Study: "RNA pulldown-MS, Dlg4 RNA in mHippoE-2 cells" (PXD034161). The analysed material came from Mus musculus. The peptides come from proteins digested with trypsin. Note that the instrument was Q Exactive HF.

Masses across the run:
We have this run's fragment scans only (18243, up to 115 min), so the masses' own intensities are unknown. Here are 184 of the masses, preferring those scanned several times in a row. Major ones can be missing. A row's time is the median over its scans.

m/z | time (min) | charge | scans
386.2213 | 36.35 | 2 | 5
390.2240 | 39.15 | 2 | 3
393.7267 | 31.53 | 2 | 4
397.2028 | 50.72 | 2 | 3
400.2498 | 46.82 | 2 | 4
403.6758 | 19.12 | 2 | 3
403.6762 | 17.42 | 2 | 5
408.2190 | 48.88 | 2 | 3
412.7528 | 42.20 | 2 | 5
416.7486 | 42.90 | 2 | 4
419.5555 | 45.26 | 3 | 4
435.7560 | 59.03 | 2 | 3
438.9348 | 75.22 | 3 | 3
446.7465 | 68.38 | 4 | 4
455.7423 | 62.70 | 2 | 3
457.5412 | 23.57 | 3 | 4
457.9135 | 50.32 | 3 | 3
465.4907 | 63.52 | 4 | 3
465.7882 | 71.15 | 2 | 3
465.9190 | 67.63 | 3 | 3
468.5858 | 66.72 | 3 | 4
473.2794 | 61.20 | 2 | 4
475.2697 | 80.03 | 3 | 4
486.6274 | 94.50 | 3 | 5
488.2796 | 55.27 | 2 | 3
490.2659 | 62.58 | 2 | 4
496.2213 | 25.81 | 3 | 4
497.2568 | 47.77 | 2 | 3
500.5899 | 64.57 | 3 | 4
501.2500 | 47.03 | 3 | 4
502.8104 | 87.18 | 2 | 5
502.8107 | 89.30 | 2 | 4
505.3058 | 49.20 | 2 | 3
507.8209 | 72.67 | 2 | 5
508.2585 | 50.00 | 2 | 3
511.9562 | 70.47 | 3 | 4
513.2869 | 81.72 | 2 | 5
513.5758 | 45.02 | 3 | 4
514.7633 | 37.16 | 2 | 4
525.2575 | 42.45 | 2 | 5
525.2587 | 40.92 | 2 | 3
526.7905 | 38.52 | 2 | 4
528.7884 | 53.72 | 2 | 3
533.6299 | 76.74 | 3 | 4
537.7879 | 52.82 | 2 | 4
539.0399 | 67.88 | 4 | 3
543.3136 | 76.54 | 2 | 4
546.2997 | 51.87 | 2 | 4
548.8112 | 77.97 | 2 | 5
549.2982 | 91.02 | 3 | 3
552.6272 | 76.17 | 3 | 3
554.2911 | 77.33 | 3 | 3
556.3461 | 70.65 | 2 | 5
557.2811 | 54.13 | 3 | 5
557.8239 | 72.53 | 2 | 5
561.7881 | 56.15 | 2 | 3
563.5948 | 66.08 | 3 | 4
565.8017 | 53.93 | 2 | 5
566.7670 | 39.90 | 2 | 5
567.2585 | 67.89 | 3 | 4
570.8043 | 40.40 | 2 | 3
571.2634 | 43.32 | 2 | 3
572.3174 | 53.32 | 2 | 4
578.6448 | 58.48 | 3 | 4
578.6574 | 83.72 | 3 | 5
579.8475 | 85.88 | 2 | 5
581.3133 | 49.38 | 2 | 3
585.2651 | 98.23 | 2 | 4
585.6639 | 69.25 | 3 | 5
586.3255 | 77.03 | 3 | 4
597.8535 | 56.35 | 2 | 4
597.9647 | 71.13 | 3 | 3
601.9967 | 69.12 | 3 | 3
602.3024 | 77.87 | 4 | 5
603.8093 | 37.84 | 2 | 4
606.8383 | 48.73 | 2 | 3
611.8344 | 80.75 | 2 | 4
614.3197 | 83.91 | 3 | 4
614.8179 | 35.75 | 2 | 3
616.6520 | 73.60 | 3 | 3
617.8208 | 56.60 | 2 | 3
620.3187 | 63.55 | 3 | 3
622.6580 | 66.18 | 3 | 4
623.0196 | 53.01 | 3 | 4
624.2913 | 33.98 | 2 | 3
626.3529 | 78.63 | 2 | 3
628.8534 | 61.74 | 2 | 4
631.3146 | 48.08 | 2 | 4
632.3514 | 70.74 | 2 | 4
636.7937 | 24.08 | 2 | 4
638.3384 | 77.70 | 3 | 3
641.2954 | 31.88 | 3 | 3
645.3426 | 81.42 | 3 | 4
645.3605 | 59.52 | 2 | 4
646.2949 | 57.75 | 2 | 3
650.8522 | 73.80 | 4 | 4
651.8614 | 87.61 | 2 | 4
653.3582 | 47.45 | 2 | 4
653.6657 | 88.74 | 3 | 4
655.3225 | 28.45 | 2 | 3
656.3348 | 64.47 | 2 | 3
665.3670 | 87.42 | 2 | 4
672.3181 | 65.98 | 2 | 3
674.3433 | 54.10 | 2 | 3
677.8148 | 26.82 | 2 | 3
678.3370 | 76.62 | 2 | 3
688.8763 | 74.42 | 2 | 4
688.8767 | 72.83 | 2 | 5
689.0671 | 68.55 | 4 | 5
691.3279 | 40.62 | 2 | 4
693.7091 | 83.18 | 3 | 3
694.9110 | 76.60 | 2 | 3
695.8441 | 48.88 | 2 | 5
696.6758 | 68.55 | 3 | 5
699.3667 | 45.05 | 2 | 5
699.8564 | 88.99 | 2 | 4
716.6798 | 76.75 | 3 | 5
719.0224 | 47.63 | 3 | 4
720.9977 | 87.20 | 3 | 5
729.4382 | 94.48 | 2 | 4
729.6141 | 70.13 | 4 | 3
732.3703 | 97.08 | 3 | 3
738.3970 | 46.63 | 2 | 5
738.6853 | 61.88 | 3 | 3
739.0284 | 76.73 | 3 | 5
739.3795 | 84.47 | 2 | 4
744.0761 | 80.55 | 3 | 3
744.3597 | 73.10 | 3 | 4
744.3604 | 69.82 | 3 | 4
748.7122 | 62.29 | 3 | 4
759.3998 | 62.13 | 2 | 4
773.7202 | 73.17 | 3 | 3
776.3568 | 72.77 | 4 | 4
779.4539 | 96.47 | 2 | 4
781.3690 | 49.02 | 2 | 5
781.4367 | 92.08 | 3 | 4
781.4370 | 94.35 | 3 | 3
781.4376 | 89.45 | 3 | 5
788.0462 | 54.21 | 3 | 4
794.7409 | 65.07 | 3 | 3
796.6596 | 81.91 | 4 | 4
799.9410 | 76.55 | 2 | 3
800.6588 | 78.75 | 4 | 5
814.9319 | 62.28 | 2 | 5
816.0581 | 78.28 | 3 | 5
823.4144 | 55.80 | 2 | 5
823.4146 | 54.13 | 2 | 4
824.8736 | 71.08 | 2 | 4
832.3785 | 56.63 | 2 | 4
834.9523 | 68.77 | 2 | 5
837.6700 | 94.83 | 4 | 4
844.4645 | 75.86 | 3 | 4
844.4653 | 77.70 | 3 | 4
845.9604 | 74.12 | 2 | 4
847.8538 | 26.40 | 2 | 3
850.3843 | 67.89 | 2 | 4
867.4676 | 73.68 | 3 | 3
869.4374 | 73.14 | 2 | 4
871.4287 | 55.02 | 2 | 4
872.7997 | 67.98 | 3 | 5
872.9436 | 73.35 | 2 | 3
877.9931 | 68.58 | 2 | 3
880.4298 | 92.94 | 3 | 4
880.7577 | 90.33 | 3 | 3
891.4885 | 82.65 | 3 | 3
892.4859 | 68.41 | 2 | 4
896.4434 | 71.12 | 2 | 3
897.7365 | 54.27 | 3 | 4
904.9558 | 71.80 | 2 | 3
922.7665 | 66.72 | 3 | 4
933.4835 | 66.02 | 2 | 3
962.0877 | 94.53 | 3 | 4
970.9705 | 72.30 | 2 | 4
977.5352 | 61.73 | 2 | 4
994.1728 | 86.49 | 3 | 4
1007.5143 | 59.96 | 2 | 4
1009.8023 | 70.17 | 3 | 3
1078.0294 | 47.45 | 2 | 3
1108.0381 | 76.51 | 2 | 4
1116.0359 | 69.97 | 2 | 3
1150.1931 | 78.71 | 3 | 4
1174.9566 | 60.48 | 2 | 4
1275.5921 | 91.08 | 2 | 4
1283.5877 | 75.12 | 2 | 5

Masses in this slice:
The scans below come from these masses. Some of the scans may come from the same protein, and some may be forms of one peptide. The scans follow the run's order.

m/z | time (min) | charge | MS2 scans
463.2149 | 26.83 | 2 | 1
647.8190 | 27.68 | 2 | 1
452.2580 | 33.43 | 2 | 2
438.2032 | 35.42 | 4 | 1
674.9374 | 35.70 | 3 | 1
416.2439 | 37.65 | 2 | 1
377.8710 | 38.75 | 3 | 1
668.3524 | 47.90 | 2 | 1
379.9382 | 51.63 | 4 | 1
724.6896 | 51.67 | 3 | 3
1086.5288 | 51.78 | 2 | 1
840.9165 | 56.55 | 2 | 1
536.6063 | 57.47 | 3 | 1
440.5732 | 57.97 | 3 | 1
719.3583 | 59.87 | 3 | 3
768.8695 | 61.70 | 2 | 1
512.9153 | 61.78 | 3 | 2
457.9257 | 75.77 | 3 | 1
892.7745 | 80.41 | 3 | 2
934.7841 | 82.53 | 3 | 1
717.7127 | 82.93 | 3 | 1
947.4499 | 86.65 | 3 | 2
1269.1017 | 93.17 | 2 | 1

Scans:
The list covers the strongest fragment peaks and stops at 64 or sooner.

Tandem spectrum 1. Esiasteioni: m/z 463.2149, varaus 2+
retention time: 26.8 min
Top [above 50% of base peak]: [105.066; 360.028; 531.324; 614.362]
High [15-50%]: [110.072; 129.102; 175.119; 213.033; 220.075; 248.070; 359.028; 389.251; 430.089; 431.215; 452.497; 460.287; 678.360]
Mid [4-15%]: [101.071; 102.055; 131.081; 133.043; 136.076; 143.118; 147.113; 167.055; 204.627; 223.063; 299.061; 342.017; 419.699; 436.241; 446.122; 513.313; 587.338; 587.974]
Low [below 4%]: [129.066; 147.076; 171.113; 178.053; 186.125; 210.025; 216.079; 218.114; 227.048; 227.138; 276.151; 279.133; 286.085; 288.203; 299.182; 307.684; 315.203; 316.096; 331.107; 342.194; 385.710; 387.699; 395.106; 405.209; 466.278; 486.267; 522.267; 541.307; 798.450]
Assignments: y1 (175.12), y2 (288.20), y3 (389.25), y4 (460.29), y5 (531.32), y6 (678.36), y7++ (419.70), b2 (248.07), b3 (395.11), y5-H2O (513.31), y6-CH4SO (614.36), y7-CH4SO++ (387.70), b3-CH4SO (331.11), a2 (220.08), prec-CH4SO++ (431.22), C(cam) immonium (133.04)
Leading candidate: SC(+57.02)M(+15.99)AATLR, probability 0.99
From: Nuclear RNA export factor 1 (Nxf1, Q99JX7)

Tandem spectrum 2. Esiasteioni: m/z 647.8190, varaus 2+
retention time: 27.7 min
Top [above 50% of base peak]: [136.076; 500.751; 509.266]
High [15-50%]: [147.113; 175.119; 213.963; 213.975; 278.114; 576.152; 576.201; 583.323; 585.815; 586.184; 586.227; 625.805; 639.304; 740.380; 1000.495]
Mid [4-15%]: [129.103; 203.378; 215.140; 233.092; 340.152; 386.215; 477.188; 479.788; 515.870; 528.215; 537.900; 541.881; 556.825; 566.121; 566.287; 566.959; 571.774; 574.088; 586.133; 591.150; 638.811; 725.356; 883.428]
Assignments: y1 (175.12), y3 (386.22), y8++ (509.27), y9++ (566.29), b2 (278.11), y6-NH3 (740.38), y8-NH3 (1000.50), y8-NH3++ (500.75), prec-H2O++ (638.81), prec-NH3++ (639.30), Y immonium (136.08)
Leading candidate: YNPYTNRPNR, probability 0.90
From: Nuclear RNA export factor 1 (Nxf1, Q99JX7)

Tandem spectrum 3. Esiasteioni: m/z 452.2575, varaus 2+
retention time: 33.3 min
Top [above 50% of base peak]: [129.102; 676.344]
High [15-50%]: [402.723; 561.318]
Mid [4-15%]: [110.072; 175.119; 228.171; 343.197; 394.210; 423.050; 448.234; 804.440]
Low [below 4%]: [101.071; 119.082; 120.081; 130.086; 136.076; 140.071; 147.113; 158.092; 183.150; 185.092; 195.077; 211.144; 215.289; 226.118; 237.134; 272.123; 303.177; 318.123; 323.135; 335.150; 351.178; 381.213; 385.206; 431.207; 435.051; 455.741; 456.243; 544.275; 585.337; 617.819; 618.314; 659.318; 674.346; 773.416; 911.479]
Assignments: y1 (175.12), y2 (335.15), y3 (448.23), y4 (561.32), y5 (676.34), y6 (804.44), y6++ (402.72), b2 (228.17), b3 (343.20), y1-NH3 (158.09), y2-NH3 (318.12), y3-NH3 (431.21), y5-NH3 (659.32), y6-NH3++ (394.21), b2-NH3 (211.14)
Leading candidate: VKDILC(+57.02)R, probability 0.99
From: Protein FAM98B (Fam98b, Q80VD1)

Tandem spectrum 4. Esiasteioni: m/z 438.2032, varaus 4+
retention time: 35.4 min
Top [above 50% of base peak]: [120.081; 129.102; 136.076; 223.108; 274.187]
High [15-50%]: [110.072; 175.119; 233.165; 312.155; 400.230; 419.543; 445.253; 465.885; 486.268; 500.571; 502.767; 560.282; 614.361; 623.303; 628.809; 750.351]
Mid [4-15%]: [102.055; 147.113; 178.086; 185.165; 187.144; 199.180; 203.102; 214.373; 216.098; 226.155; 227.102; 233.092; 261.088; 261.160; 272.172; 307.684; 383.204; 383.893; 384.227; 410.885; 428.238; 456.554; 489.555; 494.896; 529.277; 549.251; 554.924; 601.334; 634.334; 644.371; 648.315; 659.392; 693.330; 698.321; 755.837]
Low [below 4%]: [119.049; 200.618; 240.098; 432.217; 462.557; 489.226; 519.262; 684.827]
Assignments: y1 (175.12), y3 (400.23), y3++ (200.62), y5 (634.33), y7++ (445.25), y8++ (502.77), y9++ (560.28), y10++ (628.81), y10+++ (419.54), y11++ (693.33), y11+++ (462.56), y12++ (750.35), y12+++ (500.57), y13+++ (554.92), y3-NH3 (383.20), b2-H2O (233.09), a2 (223.11), E immonium (102.06), H immonium (110.07), F immonium (120.08), Y immonium (136.08)
Leading candidate: SYNEHDDRVSFPQR, probability 0.99
From: Nuclear RNA export factor 1 (Nxf1, Q99JX7)

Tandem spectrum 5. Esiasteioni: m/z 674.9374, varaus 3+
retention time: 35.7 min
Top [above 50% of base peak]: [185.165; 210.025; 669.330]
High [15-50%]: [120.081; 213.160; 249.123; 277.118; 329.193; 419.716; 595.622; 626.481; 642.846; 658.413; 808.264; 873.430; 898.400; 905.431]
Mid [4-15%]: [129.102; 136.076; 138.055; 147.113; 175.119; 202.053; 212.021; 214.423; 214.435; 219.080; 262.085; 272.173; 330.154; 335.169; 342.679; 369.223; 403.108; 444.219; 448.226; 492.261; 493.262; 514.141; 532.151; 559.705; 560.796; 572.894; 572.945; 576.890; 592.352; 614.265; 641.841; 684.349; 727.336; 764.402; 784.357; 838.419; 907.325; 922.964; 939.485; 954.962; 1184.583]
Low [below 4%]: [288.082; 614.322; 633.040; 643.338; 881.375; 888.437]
Assignments: y1 (175.12), y2 (272.17), y3 (329.19), y4 (444.22), y6 (669.33), y6++ (335.17), y7 (784.36), y8 (898.40), b2 (277.12), b7 (808.26), b8 (907.33), y8-NH3 (881.38), a2 (249.12), internal-DDG (288.08), internal-DDGD (403.11), F immonium (120.08)
Leading candidate: FEEDDGDVAM(+15.99)NDPQDGPR, probability 0.99
From: Nuclear RNA export factor 1 (Nxf1, Q99JX7)

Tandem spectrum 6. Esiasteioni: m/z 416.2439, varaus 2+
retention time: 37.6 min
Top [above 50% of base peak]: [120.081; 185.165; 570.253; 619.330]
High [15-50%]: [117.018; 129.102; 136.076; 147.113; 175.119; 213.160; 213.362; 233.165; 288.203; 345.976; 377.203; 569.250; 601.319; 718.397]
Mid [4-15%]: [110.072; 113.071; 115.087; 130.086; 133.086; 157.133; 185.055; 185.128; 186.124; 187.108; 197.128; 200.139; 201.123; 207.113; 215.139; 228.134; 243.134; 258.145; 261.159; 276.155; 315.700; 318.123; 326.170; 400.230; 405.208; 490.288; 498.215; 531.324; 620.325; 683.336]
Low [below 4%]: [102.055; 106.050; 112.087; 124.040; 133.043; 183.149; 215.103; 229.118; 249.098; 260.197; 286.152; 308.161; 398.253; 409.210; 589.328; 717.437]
Assignments: y1 (147.11), y2 (276.16), y3 (377.20), y4 (490.29), y5 (619.33), y6 (718.40), b2 (213.16), y1-H2O (129.10), y1-NH3 (130.09), y2-H2O (258.15), y5-H2O (601.32), a2 (185.17), E immonium (102.06)
Leading candidate: LVELTEK, probability 0.98
From: Leucine-rich PPR motif-containing protein, mitochondrial (Lrpprc, Q6PB66)

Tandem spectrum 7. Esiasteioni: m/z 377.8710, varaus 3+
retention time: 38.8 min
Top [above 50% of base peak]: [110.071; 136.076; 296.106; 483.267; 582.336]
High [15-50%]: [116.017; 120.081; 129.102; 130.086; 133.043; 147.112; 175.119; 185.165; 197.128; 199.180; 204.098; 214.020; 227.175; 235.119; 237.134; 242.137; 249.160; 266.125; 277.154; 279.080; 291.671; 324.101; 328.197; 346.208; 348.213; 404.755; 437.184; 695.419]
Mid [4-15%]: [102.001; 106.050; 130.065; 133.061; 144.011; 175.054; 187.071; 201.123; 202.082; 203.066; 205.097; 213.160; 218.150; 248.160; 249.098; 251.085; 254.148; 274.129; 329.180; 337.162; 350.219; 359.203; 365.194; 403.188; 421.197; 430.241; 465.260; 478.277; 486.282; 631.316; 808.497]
Assignments: y1 (147.11), y2 (218.15), y3 (346.21), y4 (483.27), y4++ (242.14), y5 (582.34), y5++ (291.67), y6 (695.42), y6++ (348.21), y7 (808.50), y7++ (404.76), y8++ (486.28), b2 (324.10), b3 (437.18), y1-H2O (129.10), y1-NH3 (130.09), y2-NH3 (201.12), y3-H2O (328.20), y3-NH3 (329.18), y4-H2O (465.26), a1 (133.04), a2 (296.11), internal-LV-CO (185.17), internal-LL-CO (199.18), internal-LV (213.16), internal-LL (227.18), internal-VH (237.13), internal-YL-CO (249.16), internal-HQ (266.13), internal-YL (277.15), internal-HQA (337.16), internal-LVH (350.22), internal-VHQ (365.19), internal-LVHQ (478.28), H immonium (110.07), Y immonium (136.08)
Leading candidate: C(+57.02)YLLVHQAK, probability 0.99
From: RNA cytosine C(5)-methyltransferase NSUN2 (Nsun2, Q1HFZ0)

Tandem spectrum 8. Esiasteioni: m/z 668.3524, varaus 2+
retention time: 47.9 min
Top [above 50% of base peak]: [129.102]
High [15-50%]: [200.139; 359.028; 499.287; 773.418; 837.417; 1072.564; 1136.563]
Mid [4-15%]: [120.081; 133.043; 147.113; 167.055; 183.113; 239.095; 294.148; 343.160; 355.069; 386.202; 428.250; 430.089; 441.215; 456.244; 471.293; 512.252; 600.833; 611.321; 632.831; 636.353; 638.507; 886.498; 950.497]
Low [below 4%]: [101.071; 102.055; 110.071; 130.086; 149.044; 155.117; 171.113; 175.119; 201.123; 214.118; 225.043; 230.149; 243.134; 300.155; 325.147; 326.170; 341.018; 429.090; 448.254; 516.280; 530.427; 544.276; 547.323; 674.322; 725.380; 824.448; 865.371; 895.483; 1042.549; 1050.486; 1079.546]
Assignments: y1 (147.11), y2 (294.15), y3 (441.22), y4 (512.25), y5 (611.32), y7 (837.42), y8 (950.50), y9 (1079.55), y10 (1136.56), y11++ (632.83), b2 (200.14), b4 (386.20), b5 (499.29), b7 (725.38), b8 (824.45), b9 (895.48), b10 (1042.55), y1-H2O (129.10), y1-NH3 (130.09), y2-CH4SO (230.15), y4-CH4SO (448.25), y5-CH4SO (547.32), y7-CH4SO (773.42), y8-CH4SO (886.50), y10-CH4SO (1072.56), y11-CH4SO++ (600.83), b2-NH3 (183.11), a5 (471.29), prec-CH4SO++ (636.35), internal-GEI (300.16), internal-PEV (326.17), internal-KGEI (428.25), internal-PEVAF (544.28), E immonium (102.06), F immonium (120.08)
Leading candidate: AKGEIPEVAFM(+15.99)K, probability 0.99
From: Nuclear RNA export factor 1 (Nxf1, Q99JX7)

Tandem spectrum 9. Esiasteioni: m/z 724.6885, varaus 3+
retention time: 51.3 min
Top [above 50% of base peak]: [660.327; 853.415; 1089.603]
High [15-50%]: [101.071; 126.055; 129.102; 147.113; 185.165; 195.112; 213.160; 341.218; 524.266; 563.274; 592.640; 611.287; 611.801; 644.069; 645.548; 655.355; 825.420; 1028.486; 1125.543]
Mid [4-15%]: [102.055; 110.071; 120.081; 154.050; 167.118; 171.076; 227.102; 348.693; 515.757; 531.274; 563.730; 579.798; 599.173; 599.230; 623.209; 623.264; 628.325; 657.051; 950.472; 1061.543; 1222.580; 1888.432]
Assignments: y1 (147.11), y5 (655.36), y8 (1028.49), y9 (1125.54), y9++ (563.27), y10 (1222.58), y10++ (611.80), y11++ (660.33), b6 (611.29), b8 (853.42), b9 (950.47), b10++ (524.27), y1-H2O (129.10), y9-CH4SO (1061.54), y9-CH4SO++ (531.27), y10-CH4SO++ (579.80), y11-CH4SO++ (628.33), b10-NH3++ (515.76), a8 (825.42), internal-PP-CO (167.12), internal-PP (195.11), internal-EP (227.10), Q immonium (101.07), E immonium (102.06)
Leading candidate: GGRPNEIEPPPPEM(+15.99)PPWQK, probability 0.90
From: Protein FAM98B (Fam98b, Q80VD1) (or a close relative)

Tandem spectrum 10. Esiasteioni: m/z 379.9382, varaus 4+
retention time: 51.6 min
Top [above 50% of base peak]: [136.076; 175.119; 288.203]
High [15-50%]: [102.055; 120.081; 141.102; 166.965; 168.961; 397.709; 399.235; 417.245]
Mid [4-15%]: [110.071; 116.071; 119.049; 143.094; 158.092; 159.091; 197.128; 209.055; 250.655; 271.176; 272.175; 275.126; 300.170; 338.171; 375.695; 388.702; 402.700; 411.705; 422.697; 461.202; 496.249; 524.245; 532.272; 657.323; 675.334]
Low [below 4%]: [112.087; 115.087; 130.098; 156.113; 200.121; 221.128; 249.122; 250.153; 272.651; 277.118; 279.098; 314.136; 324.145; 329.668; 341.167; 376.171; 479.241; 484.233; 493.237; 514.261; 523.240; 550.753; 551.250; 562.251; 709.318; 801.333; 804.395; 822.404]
Assignments: none
Leading candidate: unassigned

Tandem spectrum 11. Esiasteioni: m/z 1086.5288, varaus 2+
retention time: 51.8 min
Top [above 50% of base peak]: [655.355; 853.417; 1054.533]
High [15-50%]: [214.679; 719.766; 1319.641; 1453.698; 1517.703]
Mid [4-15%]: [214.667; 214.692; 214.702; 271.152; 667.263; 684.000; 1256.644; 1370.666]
Assignments: y5 (655.36), y11 (1319.64), b3 (271.15), b8 (853.42), b13 (1370.67), b14 (1517.70), b14-CH4SO (1453.70), prec-CH4SO++ (1054.53)
Leading candidate: GGRPNEIEPPPPEM(+15.99)PPWQK, probability 0.60; else none of these, probability 0.40
From: Protein FAM98B (Fam98b, Q80VD1) (or a close relative), if the peptide is right

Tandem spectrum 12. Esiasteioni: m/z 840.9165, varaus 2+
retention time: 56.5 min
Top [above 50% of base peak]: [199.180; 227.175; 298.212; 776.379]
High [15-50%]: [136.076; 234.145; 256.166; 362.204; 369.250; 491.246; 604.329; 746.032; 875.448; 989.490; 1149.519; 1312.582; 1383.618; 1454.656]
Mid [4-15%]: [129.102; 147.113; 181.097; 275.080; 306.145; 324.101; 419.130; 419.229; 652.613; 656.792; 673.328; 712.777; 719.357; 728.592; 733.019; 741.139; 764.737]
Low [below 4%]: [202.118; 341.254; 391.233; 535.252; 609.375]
Assignments: y1 (147.11), y2 (234.15), y4 (362.20), y5 (491.25), y6 (604.33), y7 (719.36), y8 (776.38), y9 (875.45), y10 (989.49), y11 (1149.52), y12 (1312.58), y12++ (656.79), y13 (1383.62), y14 (1454.66), b2 (227.18), b3 (298.21), b4 (369.25), y1-H2O (129.10), a2 (199.18), a4 (341.25), internal-IAA (256.17), internal-C(+57.02)N (275.08), internal-AAY (306.15), internal-YC(+57.02) (324.10), internal-IAAY (419.23), Y immonium (136.08)
Leading candidate: LIAAYC(+57.02)NVGDIEGASK, probability 0.99
From: Leucine-rich PPR motif-containing protein, mitochondrial (Lrpprc, Q6PB66)

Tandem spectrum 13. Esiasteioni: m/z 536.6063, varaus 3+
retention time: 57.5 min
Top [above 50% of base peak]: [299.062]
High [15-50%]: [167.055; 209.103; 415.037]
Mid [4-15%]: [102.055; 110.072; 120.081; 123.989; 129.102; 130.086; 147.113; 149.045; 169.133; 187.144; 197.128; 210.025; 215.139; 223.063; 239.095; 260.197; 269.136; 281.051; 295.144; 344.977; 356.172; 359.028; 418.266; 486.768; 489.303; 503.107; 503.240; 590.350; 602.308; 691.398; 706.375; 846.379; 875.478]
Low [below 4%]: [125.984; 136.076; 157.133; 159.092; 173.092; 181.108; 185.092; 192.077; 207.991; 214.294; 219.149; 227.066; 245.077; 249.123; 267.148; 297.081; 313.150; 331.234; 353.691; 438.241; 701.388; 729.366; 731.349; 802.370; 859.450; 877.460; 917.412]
Assignments: y1 (147.11), y2 (260.20), y3 (331.23), y4 (418.27), y5 (489.30), y6 (590.35), y7 (691.40), y9 (877.46), b2 (209.10), b3 (356.17), b4 (503.24), b5 (602.31), b6 (731.35), b7 (846.38), b8 (917.41), y1-H2O (129.10), y1-NH3 (130.09), y9-H2O (859.45), a2 (181.11), E immonium (102.06), H immonium (110.07), F immonium (120.08)
Leading candidate: AHFFVEDATTASALK, probability 0.99
From: Nuclear RNA export factor 1 (Nxf1, Q99JX7)

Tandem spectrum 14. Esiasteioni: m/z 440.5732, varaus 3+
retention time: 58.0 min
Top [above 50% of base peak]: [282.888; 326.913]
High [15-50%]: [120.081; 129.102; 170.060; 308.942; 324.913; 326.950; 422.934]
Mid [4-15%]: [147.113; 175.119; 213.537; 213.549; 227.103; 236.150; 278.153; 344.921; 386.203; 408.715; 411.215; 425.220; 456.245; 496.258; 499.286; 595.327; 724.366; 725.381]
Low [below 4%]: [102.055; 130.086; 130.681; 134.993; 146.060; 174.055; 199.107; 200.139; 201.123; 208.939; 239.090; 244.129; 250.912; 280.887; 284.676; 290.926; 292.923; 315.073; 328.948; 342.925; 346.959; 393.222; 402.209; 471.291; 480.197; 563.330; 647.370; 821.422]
Against scan 8, this peptide measures about 15.99 Da lighter. Recurring here: that scan's b2, b4, b5, b7 and y1. Moved by the same mass: scan 8's y2 to 278.15, y3 to 425.22, y4 to 496.26, y5 to 595.33, y7 to 821.42.
Assignments: y1 (147.11), y2 (278.15), y3 (425.22), y4 (496.26), y5 (595.33), y6 (724.37), y7 (821.42), y7++ (411.22), b2 (200.14), b4 (386.20), b5 (499.29), b7 (725.38), y1-H2O (129.10), y1-NH3 (130.09), y7-H2O++ (402.21), a5 (471.29), E immonium (102.06)
Leading candidate: AKGEIPEVAFMK, probability 0.99
From: Nuclear RNA export factor 1 (Nxf1, Q99JX7)

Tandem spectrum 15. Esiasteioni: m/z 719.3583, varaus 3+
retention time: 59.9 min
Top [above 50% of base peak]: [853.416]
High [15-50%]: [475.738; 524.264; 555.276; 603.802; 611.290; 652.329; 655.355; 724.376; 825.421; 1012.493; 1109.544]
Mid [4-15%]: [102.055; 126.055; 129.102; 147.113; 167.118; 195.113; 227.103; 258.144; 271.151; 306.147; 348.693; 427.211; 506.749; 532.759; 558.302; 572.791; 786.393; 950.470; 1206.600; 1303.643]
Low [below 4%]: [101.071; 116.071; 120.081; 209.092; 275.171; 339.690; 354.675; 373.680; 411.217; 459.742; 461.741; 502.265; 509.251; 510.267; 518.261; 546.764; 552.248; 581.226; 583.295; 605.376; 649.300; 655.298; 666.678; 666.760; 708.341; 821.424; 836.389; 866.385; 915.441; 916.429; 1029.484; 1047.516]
Compared with scan 9, this peptide measures about 15.99 Da lighter. Recurring here: scan 9's b6, b8, b9, b10++, y1 and y5. Shifted by that mass, divided by the ion's charge: scan 9's y8 to 1012.49, y9 to 1109.54, y9++ to 555.28, y10 to 1206.60, y10++ to 603.80.
Assignments: y1 (147.11), y2 (275.17), y4 (558.30), y5 (655.36), y6 (786.39), y7 (915.44), y8 (1012.49), y8++ (506.75), y9 (1109.54), y9++ (555.28), y10 (1206.60), y10++ (603.80), y11 (1303.64), y11++ (652.33), b3 (271.15), b6 (611.29), b6++ (306.15), b7 (724.38), b8 (853.42), b8++ (427.21), b9 (950.47), b9++ (475.74), b10 (1047.52), b10++ (524.26), b11++ (572.79), y1-H2O (129.10), y2-NH3 (258.14), y9-NH3++ (546.76), y12-NH3++ (708.34), b8-NH3 (836.39), a6 (583.30), a8 (825.42), internal-PP-CO (167.12), internal-PP (195.11), internal-EP-H2O (209.09), internal-EP (227.10), internal-PPWQ (509.25), internal-PPPPE (518.26), internal-PPPEM (552.25), internal-PPPPEM (649.30), Q immonium (101.07), E immonium (102.06)
Leading candidate: GGRPNEIEPPPPEMPPWQK, probability 0.99
From: Protein FAM98B (Fam98b, Q80VD1) (or a close relative)

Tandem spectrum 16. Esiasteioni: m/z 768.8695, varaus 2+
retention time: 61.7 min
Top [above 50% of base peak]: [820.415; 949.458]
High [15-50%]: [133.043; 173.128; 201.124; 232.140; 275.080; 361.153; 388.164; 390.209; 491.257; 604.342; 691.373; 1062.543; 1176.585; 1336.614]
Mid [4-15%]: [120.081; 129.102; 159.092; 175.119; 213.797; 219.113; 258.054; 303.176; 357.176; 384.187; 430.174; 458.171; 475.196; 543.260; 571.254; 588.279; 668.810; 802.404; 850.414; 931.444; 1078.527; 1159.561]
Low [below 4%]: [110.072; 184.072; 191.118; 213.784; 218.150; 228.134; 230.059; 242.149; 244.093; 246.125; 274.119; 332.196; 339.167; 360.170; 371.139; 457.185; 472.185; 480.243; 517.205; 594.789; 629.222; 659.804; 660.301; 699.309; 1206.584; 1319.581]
Assignments: y1 (175.12), y2 (232.14), y3 (303.18), y4 (390.21), y5 (491.26), y6 (604.34), y7 (691.37), y8 (820.42), y9 (949.46), y10 (1062.54), y11 (1176.59), y12 (1336.61), y12++ (668.81), b2 (201.12), b3 (361.15), b4 (475.20), b5 (588.28), y8-H2O (802.40), y9-H2O (931.44), y11-NH3 (1159.56), y12-NH3 (1319.58), y12-H2O++ (659.80), y12-NH3++ (660.30), b4-H2O (457.19), b4-NH3 (458.17), b5-NH3 (571.25), b6-H2O (699.31), a2 (173.13), internal-NL (228.13), internal-LC(+57.02)-CO (246.13), internal-LC(+57.02) (274.12), internal-C(+57.02)N (275.08), internal-NLE-H2O (339.17), internal-NLE (357.18), internal-LC(+57.02)N (388.16), internal-C(+57.02)NLE (517.21), C(cam) immonium (133.04)
Leading candidate: SLC(+57.02)NLEESITSAGR, probability 0.99
From: Protein FAM98B (Fam98b, Q80VD1)

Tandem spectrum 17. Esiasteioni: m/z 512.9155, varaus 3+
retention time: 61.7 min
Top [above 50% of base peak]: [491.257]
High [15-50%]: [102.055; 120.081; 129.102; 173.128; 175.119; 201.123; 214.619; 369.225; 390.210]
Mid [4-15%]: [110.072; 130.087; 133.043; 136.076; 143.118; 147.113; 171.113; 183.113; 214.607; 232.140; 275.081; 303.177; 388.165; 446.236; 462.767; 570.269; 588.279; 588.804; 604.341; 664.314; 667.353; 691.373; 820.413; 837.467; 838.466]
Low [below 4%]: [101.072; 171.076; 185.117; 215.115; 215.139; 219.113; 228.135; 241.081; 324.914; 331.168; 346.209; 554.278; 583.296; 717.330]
Same neutral mass as scan 16, at another charge and at about the same time. Recurring here: that scan's y1, y2, y3, y4, y5, y6, y7 and y8.
Assignments: y1 (175.12), y2 (232.14), y3 (303.18), y4 (390.21), y5 (491.26), y6 (604.34), y7 (691.37), y8 (820.41), b2 (201.12), b5 (588.28), b6 (717.33), y2-NH3 (215.12), b2-H2O (183.11), b5-H2O (570.27), a2 (173.13), internal-IT (215.14), internal-NL (228.14), internal-C(+57.02)N (275.08), internal-LC(+57.02)N (388.17), E immonium (102.06), C(cam) immonium (133.04)
Leading candidate: SLC(+57.02)NLEESITSAGR, probability 0.99
From: Protein FAM98B (Fam98b, Q80VD1)

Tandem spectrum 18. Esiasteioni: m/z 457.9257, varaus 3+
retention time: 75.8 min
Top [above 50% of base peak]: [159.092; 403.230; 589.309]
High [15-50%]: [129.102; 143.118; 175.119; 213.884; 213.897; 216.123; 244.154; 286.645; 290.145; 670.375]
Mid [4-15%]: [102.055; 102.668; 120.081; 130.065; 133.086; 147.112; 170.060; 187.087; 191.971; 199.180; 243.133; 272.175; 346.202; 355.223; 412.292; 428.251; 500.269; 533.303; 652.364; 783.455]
Assignments: y1 (175.12), y2 (290.15), y3 (403.23), y4 (589.31), b4 (412.29), b6 (670.38), b7 (783.46), y4-NH3++ (286.65), b6-H2O (652.36), b9-NH3++ (533.30), a2 (143.12), internal-LE (243.13), internal-KLEE (500.27), E immonium (102.06), W immonium (159.09)
Leading candidate: GLKLEELWLDR, probability 0.99
From: Nuclear RNA export factor 1 (Nxf1, Q99JX7)

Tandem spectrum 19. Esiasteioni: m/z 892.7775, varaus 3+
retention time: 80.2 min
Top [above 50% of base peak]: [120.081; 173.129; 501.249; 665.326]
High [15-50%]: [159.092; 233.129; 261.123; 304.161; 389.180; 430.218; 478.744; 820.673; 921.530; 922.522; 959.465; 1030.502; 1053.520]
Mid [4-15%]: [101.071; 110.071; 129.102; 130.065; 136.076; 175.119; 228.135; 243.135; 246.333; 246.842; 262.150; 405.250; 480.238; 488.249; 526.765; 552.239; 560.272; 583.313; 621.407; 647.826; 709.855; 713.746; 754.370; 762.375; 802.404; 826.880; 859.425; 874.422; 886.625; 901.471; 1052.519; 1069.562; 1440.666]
Assignments: y4 (501.25), y8 (959.47), y8++ (480.24), y9 (1030.50), b5 (552.24), b6 (665.33), b7 (762.38), b8 (859.43), b8++ (430.22), b9++ (478.74), b10 (1069.56), b13++ (709.86), y1-H2O (129.10), internal-EL (243.14), internal-LPPP (405.25), internal-PISFD (560.27), H immonium (110.07), F immonium (120.08)
Leading candidate: LDGHELPPPISFDVEAPTM(+15.99)LPPC(+57.02)K, probability 0.90
From: Nuclear RNA export factor 1 (Nxf1, Q99JX7)

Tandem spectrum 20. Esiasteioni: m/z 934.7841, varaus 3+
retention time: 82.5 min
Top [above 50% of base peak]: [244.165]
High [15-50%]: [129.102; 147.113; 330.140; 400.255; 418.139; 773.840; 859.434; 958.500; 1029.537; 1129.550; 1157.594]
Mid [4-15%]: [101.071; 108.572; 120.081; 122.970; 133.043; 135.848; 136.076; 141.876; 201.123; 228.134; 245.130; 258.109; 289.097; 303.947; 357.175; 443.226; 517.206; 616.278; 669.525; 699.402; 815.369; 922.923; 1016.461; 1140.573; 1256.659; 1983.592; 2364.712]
Assignments: y1 (147.11), y2 (244.17), y4 (400.26), y7 (699.40), y8 (859.43), y9 (958.50), y10 (1029.54), y11 (1157.59), y12 (1256.66), b3 (330.14), b4 (443.23), b9 (1016.46), b10 (1129.55), b13++ (773.84), b16++ (922.92), y1-H2O (129.10), y11-NH3 (1140.57), internal-VQ (228.13), internal-QE (258.11), internal-C(+57.02)Q (289.10), internal-QLD (357.18), internal-C(+57.02)QE (418.14), internal-C(+57.02)QEV (517.21), Q immonium (101.07), C(cam) immonium (133.04)
Leading candidate: NSQLDKNSEIC(+57.02)QEVQAVC(+57.02)DALGVPK, probability 0.99
From: Protein FAM98B (Fam98b, Q80VD1)

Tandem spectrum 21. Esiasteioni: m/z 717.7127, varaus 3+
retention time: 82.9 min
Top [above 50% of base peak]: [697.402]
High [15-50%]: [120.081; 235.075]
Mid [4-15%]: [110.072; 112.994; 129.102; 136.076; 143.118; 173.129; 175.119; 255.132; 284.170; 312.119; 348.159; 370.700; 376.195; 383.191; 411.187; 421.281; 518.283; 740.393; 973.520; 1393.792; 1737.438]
Assignments: y2 (284.17), y4 (518.28), y8 (973.52), y12 (1393.79), y12++ (697.40), b3 (312.12), b4 (411.19), y1-H2O (129.10), a4 (383.19), internal-SM(+15.99) (235.08), internal-SM(+15.99)I (348.16), internal-IPPL (421.28), H immonium (110.07)
Leading candidate: (-17.03)-QEAVSM(+15.99)IPPLLLNVEPHHK, probability 0.90
From: RNA cytosine C(5)-methyltransferase NSUN2 (Nsun2, Q1HFZ0)

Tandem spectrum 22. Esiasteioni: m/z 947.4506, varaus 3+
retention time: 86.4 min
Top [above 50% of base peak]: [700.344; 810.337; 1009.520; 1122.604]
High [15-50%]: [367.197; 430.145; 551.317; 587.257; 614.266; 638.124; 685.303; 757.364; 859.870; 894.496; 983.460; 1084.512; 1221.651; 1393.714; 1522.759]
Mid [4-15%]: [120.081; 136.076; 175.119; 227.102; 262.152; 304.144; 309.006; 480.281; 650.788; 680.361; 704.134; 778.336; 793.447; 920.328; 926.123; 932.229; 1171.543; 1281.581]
Assignments: y3 (367.20), y4 (480.28), y5 (551.32), y6 (680.36), y7 (793.45), y8 (894.50), y9 (1009.52), y10 (1122.60), y13 (1393.71), y14 (1522.76), b2 (304.14), b5 (587.26), b6 (700.34), b7 (757.36), b9 (983.46), b10 (1084.51), b11 (1171.54), b15++ (810.34), b16++ (859.87), b12-H2O++ (650.79), internal-PE (227.10), Y immonium (136.08)
Leading candidate: M(+15.99)RGPELGPETSM(+15.99)EGDVLDTLEALGYK, probability 0.99
From: Protein FAM98B (Fam98b, Q80VD1)

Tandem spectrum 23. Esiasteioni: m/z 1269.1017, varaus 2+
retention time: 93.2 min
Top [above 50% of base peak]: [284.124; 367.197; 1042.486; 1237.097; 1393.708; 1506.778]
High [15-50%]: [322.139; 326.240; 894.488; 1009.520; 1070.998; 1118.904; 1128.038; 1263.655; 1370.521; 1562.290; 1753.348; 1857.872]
Against scan 22, the neutral mass is about 303.14 Da lighter. The peaks in common include that scan's y3, y8, y9 and y13. Shifted by that mass: scan 22's b5 to 284.12 (b3 here).
Assignments: y3 (367.20), y8 (894.49), y9 (1009.52), y13 (1393.71), y19++ (1042.49), y20++ (1071.00), b3 (284.12), prec-CH4SO++ (1237.10)
Leading candidate: GPELGPETSM(+15.99)EGDVLDTLEALGYK, probability 0.90
From: Protein FAM98B (Fam98b, Q80VD1)

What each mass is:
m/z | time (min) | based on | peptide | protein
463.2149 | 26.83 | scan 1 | SC(+57.02)M(+15.99)AATLR | Nxf1
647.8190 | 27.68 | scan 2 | YNPYTNRPNR | Nxf1
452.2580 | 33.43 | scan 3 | VKDILC(+57.02)R | Fam98b
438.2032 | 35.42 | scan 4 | SYNEHDDRVSFPQR | Nxf1
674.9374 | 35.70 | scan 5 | FEEDDGDVAM(+15.99)NDPQDGPR | Nxf1
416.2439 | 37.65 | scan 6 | LVELTEK | Lrpprc
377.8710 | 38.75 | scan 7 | C(+57.02)YLLVHQAK | Nsun2
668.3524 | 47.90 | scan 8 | AKGEIPEVAFM(+15.99)K | Nxf1
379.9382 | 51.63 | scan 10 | unlabelled | -
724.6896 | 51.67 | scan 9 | GGRPNEIEPPPPEM(+15.99)PPWQK | Fam98b (or a close relative)
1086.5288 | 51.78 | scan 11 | GGRPNEIEPPPPEM(+15.99)PPWQK (uncertain) | Fam98b (or a close relative), if the peptide is right
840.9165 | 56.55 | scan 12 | LIAAYC(+57.02)NVGDIEGASK | Lrpprc
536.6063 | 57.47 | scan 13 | AHFFVEDATTASALK | Nxf1
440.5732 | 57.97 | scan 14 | AKGEIPEVAFMK | Nxf1
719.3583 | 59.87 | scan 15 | GGRPNEIEPPPPEMPPWQK | Fam98b (or a close relative)
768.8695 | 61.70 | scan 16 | SLC(+57.02)NLEESITSAGR | Fam98b
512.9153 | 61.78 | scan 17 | SLC(+57.02)NLEESITSAGR | Fam98b
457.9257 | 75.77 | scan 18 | GLKLEELWLDR | Nxf1
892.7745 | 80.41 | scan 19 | LDGHELPPPISFDVEAPTM(+15.99)LPPC(+57.02)K | Nxf1
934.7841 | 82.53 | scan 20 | NSQLDKNSEIC(+57.02)QEVQAVC(+57.02)DALGVPK | Fam98b
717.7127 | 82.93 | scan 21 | (-17.03)-QEAVSM(+15.99)IPPLLLNVEPHHK | Nsun2
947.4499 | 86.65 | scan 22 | M(+15.99)RGPELGPETSM(+15.99)EGDVLDTLEALGYK | Fam98b
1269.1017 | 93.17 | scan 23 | GPELGPETSM(+15.99)EGDVLDTLEALGYK | Fam98b

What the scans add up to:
- Scans 1, 2, 4, 5, 8, 13, 14, 18 and 19: 8 peptides of Nuclear RNA export factor 1 (Nxf1, Q99JX7). These scans cover residues 7-20, 51-68, 71-80, 158-172, 250-257, 313-323, 350-373 and 607-618 of its 618 residues.
- Scans 3, 9, 15, 16, 17, 20, 22 and 23: 6 peptides of Protein FAM98B (Fam98b, Q80VD1). These scans cover residues 1-26, 61-74, 137-161, 178-184 and 309-327 of its 429 residues. 1 of the peptides could also come from a close relative. Scan 11 may belong here too.
- Scans 6 and 12: 2 peptides of Leucine-rich PPR motif-containing protein, mitochondrial (Lrpprc, Q6PB66). These scans cover residues 202-217 and 941-947 of its 1392 residues.
- Scans 7 and 21: 2 peptides of RNA cytosine C(5)-methyltransferase NSUN2 (Nsun2, Q1HFZ0). These scans cover residues 161-179 and 221-229 of its 757 residues.